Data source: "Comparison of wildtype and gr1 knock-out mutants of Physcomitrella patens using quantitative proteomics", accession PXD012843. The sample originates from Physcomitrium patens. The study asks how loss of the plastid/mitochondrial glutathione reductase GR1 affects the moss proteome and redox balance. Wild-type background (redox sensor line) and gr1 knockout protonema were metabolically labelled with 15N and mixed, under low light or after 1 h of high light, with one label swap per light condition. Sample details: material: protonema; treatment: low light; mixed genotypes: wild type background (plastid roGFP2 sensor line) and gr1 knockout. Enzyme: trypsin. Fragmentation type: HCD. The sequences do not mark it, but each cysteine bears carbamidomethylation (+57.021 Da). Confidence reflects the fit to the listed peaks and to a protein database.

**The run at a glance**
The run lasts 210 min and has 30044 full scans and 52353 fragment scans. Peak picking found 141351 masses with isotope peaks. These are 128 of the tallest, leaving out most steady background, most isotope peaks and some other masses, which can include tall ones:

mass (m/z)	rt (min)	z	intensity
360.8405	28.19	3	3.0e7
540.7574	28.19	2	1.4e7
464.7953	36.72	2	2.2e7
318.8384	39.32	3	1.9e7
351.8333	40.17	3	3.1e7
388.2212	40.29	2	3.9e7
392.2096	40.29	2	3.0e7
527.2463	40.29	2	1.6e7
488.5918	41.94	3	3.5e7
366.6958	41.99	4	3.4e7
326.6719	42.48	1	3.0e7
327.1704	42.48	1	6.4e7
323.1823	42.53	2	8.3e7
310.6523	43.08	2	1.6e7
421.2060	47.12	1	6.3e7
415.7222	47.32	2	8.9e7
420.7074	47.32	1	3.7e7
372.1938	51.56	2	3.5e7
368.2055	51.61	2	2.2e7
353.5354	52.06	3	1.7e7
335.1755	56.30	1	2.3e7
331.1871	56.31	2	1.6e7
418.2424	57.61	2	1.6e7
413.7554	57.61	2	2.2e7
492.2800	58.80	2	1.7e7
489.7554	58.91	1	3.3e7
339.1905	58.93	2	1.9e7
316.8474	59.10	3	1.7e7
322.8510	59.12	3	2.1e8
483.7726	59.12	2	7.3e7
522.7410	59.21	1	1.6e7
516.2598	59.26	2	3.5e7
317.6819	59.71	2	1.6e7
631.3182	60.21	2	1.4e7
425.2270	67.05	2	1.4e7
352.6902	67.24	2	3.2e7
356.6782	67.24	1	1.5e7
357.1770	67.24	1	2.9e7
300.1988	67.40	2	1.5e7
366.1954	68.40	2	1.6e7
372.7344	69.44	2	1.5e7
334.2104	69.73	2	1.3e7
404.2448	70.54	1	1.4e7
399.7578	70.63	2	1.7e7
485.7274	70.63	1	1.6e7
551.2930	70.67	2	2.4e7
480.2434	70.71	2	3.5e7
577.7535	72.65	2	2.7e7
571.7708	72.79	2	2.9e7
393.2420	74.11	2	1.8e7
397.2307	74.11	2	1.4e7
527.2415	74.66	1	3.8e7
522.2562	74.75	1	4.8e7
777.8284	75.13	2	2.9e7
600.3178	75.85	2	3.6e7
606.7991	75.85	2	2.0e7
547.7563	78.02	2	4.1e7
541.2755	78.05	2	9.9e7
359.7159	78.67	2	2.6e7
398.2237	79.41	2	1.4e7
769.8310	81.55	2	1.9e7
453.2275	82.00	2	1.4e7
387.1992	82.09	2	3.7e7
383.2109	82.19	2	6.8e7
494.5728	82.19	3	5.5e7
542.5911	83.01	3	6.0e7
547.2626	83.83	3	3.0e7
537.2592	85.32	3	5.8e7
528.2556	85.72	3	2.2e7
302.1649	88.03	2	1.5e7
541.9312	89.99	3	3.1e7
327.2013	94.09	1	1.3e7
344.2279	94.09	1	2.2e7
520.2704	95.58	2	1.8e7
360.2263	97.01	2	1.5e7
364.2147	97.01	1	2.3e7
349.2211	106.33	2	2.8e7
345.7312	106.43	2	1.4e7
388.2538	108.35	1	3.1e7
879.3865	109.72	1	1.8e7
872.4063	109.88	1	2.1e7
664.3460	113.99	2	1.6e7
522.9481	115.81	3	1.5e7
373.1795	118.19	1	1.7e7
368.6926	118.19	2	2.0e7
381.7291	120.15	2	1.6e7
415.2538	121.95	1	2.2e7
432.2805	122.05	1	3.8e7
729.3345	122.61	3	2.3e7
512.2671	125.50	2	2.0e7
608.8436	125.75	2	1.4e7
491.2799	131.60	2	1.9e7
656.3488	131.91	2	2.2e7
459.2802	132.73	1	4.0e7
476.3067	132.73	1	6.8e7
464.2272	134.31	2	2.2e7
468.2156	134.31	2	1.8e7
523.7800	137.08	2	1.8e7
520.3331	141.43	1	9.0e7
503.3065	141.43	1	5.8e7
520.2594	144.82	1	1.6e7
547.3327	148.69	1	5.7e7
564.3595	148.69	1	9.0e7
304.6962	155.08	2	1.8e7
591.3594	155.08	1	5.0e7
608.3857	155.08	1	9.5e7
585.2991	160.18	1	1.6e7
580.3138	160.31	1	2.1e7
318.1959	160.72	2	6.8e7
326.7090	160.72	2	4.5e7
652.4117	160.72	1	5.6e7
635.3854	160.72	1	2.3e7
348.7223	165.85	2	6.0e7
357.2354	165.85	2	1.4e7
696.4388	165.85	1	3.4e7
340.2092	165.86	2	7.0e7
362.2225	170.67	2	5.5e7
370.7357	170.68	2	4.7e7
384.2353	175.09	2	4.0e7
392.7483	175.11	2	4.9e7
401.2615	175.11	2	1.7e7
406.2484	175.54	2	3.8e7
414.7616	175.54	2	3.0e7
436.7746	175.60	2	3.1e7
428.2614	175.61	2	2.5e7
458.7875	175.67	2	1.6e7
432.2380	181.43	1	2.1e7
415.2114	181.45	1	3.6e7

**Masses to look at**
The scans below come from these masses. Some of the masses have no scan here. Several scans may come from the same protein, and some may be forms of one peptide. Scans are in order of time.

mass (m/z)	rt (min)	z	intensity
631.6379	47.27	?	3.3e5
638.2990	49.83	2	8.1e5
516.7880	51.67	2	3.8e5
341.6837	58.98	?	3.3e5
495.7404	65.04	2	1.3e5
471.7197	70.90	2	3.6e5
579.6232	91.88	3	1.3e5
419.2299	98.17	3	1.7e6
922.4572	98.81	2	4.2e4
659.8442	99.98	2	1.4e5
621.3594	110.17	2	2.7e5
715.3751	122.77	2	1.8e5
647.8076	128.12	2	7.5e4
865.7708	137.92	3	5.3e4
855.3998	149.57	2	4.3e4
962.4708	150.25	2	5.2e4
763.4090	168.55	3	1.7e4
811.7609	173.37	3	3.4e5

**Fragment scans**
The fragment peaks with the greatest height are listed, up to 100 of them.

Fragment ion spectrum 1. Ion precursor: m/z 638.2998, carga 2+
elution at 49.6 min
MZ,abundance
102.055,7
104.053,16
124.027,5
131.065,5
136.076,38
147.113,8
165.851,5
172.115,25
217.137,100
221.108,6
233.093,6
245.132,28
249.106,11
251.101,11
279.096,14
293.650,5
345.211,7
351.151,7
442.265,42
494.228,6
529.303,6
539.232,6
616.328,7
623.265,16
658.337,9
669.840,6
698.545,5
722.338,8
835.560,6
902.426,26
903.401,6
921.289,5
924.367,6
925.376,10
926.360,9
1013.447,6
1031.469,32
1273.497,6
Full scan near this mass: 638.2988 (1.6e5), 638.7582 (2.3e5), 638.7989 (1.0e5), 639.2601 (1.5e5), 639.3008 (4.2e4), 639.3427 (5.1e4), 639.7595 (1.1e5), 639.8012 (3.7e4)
Likeliest peptide: MIEGNDSSPPTK - 0.99
Protein: Uncharacterized protein (LOC112276039, A0A2K1IK79)
Ions assigned: 147.113 y1 | 345.211 y3 | 442.265 y4 | 529.303 y5 | 616.328 y6 | 902.426 y9 | 1031.469 y10 | 245.132 b2 | 1013.447 y10-H2O | 217.137 a2 | 102.055 imm. E | 104.053 imm. M

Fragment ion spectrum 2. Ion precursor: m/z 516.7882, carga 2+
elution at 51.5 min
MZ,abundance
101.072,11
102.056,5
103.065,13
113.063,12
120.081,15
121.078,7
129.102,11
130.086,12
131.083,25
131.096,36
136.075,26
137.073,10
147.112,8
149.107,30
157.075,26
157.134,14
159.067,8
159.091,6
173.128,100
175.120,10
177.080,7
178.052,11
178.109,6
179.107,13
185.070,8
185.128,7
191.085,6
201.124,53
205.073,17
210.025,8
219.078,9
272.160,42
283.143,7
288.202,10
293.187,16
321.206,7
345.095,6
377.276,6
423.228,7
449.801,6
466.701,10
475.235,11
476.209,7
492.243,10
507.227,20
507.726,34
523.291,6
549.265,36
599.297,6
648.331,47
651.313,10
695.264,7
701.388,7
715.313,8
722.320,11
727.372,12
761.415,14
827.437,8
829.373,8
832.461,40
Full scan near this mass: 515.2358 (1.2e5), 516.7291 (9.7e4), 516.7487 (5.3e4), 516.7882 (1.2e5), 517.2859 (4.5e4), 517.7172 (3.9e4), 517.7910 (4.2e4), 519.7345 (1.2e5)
Likeliest peptide: TVAIVGGSGSGK - 0.99
Protein: Uncharacterized protein (LOC112283755, A9TKP2)
Ions assigned: 147.112 y1 | 492.243 y6 | 549.265 y7 | 648.331 y8 | 761.415 y9 | 832.461 y10 | 201.124 b2 | 272.160 b3 | 129.102 y1-H2O | 130.086 y1-NH3 | 173.128 a2

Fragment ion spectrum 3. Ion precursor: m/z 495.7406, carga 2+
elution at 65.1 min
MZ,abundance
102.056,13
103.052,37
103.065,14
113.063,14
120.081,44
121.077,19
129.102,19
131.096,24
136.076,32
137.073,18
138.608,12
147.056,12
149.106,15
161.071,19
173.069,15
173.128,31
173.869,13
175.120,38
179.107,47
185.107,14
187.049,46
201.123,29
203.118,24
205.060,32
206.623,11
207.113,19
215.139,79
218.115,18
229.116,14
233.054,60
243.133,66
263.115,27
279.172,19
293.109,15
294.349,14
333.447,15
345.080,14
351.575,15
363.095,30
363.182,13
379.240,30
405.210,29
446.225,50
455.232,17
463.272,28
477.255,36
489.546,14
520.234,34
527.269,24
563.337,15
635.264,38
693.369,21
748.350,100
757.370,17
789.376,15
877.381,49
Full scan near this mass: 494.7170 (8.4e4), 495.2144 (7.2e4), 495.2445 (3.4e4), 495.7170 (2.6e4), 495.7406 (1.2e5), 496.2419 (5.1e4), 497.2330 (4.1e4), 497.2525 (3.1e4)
Likeliest peptide: IEIDDTER - 0.99
Protein: Carbohydrate-binding-like fold protein (LOC112291200, A0A2K1JJD6)
Ions assigned: 175.120 y1 | 405.210 y3 | 520.234 y4 | 635.264 y5 | 748.350 y6 | 877.381 y7 | 243.133 b2 | 215.139 a2 | 102.056 imm. E

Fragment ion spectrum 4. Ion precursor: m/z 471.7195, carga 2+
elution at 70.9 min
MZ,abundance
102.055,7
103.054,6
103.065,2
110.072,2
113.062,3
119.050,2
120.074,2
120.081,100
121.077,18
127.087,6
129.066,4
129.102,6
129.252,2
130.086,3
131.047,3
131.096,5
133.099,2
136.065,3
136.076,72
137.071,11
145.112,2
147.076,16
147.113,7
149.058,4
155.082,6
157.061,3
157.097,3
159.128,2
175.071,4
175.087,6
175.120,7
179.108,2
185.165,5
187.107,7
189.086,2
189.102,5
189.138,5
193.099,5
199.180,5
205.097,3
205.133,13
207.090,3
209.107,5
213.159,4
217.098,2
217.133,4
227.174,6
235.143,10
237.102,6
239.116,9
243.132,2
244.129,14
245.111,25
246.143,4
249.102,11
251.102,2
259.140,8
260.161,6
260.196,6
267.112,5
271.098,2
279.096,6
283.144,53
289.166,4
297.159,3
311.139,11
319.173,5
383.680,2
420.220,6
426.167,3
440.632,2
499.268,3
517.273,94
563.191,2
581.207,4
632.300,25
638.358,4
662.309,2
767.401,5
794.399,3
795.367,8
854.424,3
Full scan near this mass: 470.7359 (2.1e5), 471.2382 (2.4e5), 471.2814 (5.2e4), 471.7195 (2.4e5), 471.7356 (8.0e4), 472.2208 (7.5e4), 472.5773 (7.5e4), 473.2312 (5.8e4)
Likeliest peptide: FYDPTSGR - 0.99
Protein: Uncharacterized protein (LOC112283755, A9TKP2)
Ions assigned: 175.120 y1 | 319.173 y3 | 420.220 y4 | 517.273 y5 | 259.140 y5++ | 632.300 y6 | 795.367 y7 | 311.139 b2 | 426.167 b3 | 499.268 y5-H2O | 283.144 a2 | 189.086 int(TS) | 251.102 int(YD-CO) | 279.096 int(YD) | 120.081 imm. F | 136.076 imm. Y

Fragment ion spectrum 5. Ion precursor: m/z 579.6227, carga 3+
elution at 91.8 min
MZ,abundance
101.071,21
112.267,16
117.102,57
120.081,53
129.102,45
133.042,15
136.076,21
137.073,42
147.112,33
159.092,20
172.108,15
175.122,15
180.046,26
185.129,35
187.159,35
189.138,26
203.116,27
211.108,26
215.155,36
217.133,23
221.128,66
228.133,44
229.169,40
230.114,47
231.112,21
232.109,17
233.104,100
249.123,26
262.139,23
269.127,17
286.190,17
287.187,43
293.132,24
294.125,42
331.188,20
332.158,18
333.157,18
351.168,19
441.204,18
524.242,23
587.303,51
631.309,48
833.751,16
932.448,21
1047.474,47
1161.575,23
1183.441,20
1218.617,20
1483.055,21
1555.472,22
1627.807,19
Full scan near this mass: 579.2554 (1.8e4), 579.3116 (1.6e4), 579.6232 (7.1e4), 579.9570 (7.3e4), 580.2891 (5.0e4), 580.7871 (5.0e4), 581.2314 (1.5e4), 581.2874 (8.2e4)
Likeliest peptide: VQTFTIDCGKPVEDK - 0.99
Protein: a variant or close relative of Large ribosomal subunit protein eL22 (LOC112288714, A0A2K1JSX2)
Ions assigned: 147.112 y1 | 262.139 y2 | 587.303 y5 | 932.448 y8 | 1047.474 y9 | 524.242 y9++ | 631.309 y11++ | 228.133 b2 | 129.102 y1-H2O | 211.108 b2-NH3 | 101.071 imm. Q | 120.081 imm. F | 133.042 imm. C(cam)

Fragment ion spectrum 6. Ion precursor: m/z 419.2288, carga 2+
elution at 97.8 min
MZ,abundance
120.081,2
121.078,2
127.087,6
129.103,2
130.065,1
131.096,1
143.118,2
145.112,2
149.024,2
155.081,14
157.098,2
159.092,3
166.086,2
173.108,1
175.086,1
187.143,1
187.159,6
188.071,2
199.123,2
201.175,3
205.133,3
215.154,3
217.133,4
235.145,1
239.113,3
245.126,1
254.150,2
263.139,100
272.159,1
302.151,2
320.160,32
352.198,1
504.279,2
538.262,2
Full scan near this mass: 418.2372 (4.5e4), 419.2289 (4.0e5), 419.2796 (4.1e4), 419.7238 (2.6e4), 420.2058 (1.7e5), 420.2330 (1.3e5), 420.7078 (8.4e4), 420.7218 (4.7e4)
Likeliest peptide: none found

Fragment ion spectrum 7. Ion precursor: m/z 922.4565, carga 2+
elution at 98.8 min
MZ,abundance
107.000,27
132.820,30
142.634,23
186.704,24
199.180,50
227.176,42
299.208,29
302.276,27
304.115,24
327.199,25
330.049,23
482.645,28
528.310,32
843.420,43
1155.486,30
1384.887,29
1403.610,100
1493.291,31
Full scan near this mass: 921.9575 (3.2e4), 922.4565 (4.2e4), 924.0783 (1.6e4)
Likeliest peptide: ILGGVGGQSCAGEEGPAGVK with an M+1 precursor - 0.60; alternatively something unlisted - 0.40
Protein: Carbohydrate-binding-like fold protein (LOC112291200, A0A2K1JJD6), if the peptide is right
Ions assigned: 528.310 y6 | 843.420 y9 | 1403.610 y15 | 227.176 b2 | 199.180 a2

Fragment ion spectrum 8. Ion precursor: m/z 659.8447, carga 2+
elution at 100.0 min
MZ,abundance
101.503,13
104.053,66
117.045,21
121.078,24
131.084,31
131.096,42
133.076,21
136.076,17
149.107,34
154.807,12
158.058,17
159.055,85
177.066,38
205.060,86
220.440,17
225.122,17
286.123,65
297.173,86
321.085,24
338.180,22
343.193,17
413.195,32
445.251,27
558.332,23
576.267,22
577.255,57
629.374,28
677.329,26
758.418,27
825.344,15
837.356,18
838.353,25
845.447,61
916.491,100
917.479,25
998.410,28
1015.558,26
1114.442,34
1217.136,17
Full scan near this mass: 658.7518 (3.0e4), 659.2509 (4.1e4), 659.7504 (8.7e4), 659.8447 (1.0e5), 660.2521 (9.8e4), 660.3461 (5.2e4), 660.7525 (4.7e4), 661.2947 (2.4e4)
Likeliest peptide: ATMVASEAIGNVR - 0.99
Protein: Uncharacterized protein (LOC112283755, A9TKP2)
Ions assigned: 445.251 y4 | 558.332 y5 | 629.374 y6 | 758.418 y7 | 845.447 y8 | 916.491 y9 | 1015.558 y10 | 286.123 b3-H2O | 104.053 imm. M

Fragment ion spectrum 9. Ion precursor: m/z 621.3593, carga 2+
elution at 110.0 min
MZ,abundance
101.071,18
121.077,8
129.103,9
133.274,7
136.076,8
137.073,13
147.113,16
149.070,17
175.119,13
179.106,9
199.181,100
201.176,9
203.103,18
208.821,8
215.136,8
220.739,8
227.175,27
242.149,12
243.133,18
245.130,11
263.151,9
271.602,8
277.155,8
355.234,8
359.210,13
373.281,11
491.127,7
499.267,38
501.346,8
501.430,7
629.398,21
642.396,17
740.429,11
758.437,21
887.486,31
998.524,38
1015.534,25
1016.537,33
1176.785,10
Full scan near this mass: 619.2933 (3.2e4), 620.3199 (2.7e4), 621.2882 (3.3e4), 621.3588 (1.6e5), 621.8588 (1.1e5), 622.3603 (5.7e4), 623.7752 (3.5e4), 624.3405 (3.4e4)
Likeliest peptide: IIQEEGAGALLK - 0.99
Protein: S-adenosylmethionine transporter (LOC112290040, A0A7I4AAF7)
Ions assigned: 147.113 y1 | 373.281 y3 | 629.398 y7 | 758.437 y8 | 887.486 y9 | 1015.534 y10 | 227.175 b2 | 355.234 b3 | 129.103 y1-H2O | 740.429 y8-H2O | 998.524 y10-NH3 | 499.267 y10-H2O++ | 199.181 a2 | 242.149 int(IQ) | 101.071 imm. Q

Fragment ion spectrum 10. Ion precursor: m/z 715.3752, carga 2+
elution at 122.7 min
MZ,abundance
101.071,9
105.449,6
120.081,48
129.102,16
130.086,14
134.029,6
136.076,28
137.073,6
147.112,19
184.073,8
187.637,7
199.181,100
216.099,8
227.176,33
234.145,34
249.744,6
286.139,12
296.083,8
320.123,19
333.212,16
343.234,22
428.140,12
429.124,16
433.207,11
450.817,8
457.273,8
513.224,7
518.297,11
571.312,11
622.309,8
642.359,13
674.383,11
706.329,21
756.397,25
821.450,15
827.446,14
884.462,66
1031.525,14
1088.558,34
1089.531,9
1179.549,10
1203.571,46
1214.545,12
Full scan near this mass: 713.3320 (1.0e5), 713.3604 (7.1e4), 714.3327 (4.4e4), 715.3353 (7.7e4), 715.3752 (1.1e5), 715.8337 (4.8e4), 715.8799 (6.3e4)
Likeliest peptide: LLDGFGANANNPVK - 0.99
Protein: Uncharacterized protein (LOC112283755, A9TKP2)
Ions assigned: 147.112 y1 | 343.234 y3 | 457.273 y4 | 571.312 y5 | 642.359 y6 | 756.397 y7 | 827.446 y8 | 884.462 y9 | 1031.525 y10 | 1088.558 y11 | 1203.571 y12 | 227.176 b2 | 129.102 y1-H2O | 130.086 y1-NH3 | 199.181 a2 | 286.139 int(LDG) | 320.123 int(DGF) | 433.207 int(LDGF) | 120.081 imm. F

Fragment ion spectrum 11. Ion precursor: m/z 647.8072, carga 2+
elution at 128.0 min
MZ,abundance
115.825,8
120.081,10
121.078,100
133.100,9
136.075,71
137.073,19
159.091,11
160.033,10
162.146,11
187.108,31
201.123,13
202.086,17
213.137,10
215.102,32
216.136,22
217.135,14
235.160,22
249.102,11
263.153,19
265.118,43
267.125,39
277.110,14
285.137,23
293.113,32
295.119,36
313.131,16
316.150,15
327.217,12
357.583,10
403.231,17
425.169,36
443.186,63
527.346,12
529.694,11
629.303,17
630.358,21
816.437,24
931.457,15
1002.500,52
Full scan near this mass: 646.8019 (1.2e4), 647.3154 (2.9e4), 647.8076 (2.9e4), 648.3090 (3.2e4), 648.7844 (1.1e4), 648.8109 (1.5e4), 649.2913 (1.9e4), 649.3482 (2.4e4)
Likeliest peptide: YEADWNIVER - 0.99
Protein: phosphoglycerate mutase (2,3-diphosphoglycerate-independent) (LOC112277448, A9TEP2)
Ions assigned: 403.231 y3 | 630.358 y5 | 816.437 y6 | 931.457 y7 | 1002.500 y8 | 293.113 b2 | 265.118 a2 | 136.075 imm. Y | 159.091 imm. W

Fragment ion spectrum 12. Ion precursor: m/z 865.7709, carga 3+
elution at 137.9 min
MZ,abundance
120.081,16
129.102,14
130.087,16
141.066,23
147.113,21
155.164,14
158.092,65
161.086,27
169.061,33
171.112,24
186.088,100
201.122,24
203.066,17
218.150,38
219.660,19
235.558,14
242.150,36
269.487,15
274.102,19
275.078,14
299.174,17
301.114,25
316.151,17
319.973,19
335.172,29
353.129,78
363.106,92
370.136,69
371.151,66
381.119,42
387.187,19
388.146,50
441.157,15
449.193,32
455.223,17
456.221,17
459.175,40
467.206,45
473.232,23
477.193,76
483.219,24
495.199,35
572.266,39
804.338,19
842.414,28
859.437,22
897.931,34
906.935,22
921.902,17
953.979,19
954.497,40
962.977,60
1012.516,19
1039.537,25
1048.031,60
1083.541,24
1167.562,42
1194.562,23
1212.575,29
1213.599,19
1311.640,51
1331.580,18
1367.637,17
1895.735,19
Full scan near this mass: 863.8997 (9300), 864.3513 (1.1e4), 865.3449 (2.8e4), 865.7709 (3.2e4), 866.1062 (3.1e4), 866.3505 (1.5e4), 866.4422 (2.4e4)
Likeliest peptide: NADSIAVIQDGTVVEEGTHNDLVAK - 0.99
Protein: Uncharacterized protein (LOC112283755, A9TKP2)
Ions assigned: 147.113 y1 | 218.150 y2 | 954.497 y9 | 1083.541 y10 | 1212.575 y11 | 1311.640 y12 | 842.414 y16++ | 962.977 y18++ | 1012.516 y19++ | 1048.031 y20++ | 186.088 b2 | 301.114 b3 | 388.146 b4 | 572.266 b6 | 129.102 y1-H2O | 130.087 y1-NH3 | 201.122 y2-NH3 | 1194.562 y11-H2O | 897.931 y17-NH3++ | 953.979 y18-H2O++ | 169.061 b2-NH3 | 370.136 b4-H2O | 483.219 b5-H2O | 1167.562 b12-H2O | 158.092 a2 | 171.112 int(AV) | 203.066 int(DS) | 242.150 int(IQ) | 274.102 int(ADS) | 316.151 int(DSI) | 387.187 int(ADSI)

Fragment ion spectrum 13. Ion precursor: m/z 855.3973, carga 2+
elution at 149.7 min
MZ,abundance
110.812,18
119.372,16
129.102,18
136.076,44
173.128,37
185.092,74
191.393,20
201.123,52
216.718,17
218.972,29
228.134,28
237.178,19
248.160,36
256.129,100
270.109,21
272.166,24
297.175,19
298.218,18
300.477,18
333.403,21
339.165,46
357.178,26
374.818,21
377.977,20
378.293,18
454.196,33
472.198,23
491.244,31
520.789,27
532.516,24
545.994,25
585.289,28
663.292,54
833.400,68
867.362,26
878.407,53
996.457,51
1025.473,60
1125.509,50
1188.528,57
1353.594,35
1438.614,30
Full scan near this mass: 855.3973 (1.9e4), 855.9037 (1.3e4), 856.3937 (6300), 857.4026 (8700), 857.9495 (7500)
Likeliest peptide: (ac)-AAATDLEYGLGDNETK - 0.99
Protein: Uncharacterized protein (PHYPA_027219, A0A2K1I9U6)
Ions assigned: 248.160 y2 | 491.244 y4 | 663.292 y6 | 833.400 y8 | 996.457 y9 | 1125.509 y10 | 1353.594 y12 | 185.092 b2 | 256.129 b3 | 357.178 b4 | 472.198 b5 | 585.289 b6 | 129.102 y1-H2O | 339.165 b4-H2O | 454.196 b5-H2O | 228.134 a3 | 136.076 imm. Y

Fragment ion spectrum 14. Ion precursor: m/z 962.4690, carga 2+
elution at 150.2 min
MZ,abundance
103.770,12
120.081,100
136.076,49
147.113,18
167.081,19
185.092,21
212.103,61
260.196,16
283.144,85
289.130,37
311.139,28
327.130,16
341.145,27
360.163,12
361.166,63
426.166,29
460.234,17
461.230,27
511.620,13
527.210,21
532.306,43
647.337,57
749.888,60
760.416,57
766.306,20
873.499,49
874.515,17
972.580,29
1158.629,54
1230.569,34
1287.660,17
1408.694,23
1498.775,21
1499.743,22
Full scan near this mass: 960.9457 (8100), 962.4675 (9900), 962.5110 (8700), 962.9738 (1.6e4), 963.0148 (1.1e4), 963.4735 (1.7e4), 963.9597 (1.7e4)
Likeliest peptide: FYDPNEGEVLLDGTNIK - 0.99
Protein: Uncharacterized protein (LOC112283755, A9TKP2)
Ions assigned: 147.113 y1 | 260.196 y2 | 532.306 y5 | 647.337 y6 | 760.416 y7 | 873.499 y8 | 972.580 y9 | 1158.629 y11 | 1287.660 y12 | 1498.775 y14 | 749.888 y14++ | 311.139 b2 | 426.166 b3 | 766.306 b6 | 283.144 a2 | 212.103 int(PN) | 327.130 int(DPN) | 341.145 int(PNE) | 527.210 int(PNEGE) | 120.081 imm. F | 136.076 imm. Y

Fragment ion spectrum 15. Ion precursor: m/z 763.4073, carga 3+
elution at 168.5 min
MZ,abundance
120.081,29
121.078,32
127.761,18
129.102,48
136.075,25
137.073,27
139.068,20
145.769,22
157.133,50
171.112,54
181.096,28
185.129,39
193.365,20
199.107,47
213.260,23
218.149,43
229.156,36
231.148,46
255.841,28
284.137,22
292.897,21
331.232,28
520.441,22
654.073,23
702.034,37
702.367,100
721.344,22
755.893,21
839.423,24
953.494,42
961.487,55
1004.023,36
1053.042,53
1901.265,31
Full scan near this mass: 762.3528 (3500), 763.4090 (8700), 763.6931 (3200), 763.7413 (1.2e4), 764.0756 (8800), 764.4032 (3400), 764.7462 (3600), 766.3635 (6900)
Likeliest peptide: LAPTLDALAADFKDDSDVVIAK - 0.90
Protein: Protein disulfide-isomerase (LOC112292886, A0A7I4AY08)
Ions assigned: 218.149 y2 | 331.232 y3 | 961.487 y9 | 839.423 y16++ | 953.494 y18++ | 1004.023 y19++ | 702.034 y20+++ | 185.129 b2 | 129.102 y1-H2O | 157.133 a2 | 120.081 imm. F

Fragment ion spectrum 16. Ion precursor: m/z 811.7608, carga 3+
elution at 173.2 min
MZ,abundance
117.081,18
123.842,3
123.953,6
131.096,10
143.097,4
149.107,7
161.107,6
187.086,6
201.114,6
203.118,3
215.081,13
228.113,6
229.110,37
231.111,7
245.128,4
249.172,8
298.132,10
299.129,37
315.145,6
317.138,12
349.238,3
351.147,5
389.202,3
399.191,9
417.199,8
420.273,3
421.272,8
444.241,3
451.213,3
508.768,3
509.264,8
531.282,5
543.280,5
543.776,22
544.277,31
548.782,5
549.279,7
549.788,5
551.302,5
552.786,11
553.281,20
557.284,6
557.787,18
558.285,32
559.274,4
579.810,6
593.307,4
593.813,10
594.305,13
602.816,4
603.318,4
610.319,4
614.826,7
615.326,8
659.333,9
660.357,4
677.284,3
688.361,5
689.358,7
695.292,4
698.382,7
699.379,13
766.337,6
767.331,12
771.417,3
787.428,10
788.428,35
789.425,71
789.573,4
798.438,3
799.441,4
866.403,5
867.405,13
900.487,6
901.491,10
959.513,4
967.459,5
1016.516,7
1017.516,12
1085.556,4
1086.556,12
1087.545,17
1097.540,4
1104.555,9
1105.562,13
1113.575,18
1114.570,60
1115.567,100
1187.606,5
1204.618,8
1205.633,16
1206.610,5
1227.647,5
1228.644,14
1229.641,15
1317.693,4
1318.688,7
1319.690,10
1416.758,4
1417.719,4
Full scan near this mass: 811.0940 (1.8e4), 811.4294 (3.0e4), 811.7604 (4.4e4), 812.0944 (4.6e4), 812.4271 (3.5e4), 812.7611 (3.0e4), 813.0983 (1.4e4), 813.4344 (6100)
Likeliest peptide: unidentified

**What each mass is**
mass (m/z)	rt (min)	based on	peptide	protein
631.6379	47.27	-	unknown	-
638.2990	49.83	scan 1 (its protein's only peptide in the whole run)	MIEGNDSSPPTK	Uncharacterized protein (A0A2K1IK79) (rests on one peptide)
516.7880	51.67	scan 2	TVAIVGGSGSGK	Uncharacterized protein (A9TKP2)
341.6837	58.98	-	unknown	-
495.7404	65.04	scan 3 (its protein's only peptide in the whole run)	IEIDDTER	Carbohydrate-binding-like fold protein (A0A2K1JJD6) (rests on one peptide)
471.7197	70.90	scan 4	FYDPTSGR	Uncharacterized protein (A9TKP2)
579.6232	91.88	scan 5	VQTFTIDCGKPVEDK	a variant or close relative of Large ribosomal subunit protein eL22 (A0A2K1JSX2)
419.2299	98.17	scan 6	unknown	-
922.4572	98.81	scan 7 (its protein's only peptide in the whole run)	ILGGVGGQSCAGEEGPAGVK with an M+1 precursor (uncertain)	Carbohydrate-binding-like fold protein (A0A2K1JJD6), if the peptide is right (rests on one peptide)
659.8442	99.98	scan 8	ATMVASEAIGNVR	Uncharacterized protein (A9TKP2)
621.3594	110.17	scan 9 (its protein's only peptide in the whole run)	IIQEEGAGALLK	S-adenosylmethionine transporter (A0A7I4AAF7) (rests on one peptide)
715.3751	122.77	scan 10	LLDGFGANANNPVK	Uncharacterized protein (A9TKP2)
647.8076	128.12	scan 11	YEADWNIVER	phosphoglycerate mutase (2,3-diphosphoglycerate-independent) (A9TEP2)
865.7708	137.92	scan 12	NADSIAVIQDGTVVEEGTHNDLVAK	Uncharacterized protein (A9TKP2)
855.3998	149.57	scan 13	(ac)-AAATDLEYGLGDNETK	Uncharacterized protein (A0A2K1I9U6)
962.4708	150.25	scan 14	FYDPNEGEVLLDGTNIK	Uncharacterized protein (A9TKP2)
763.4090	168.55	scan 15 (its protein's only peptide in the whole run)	LAPTLDALAADFKDDSDVVIAK	Protein disulfide-isomerase (A0A7I4AY08) (rests on one peptide)
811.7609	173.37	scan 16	unknown	-

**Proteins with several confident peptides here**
- Scans 2, 4, 8, 10, 12 and 14: 6 peptides of Uncharacterized protein (LOC112283755, A9TKP2). These scans cover residues 106-119, 436-447, 457-473, 901-913, 1094-1101 and 1245-1269 of its 1284 residues.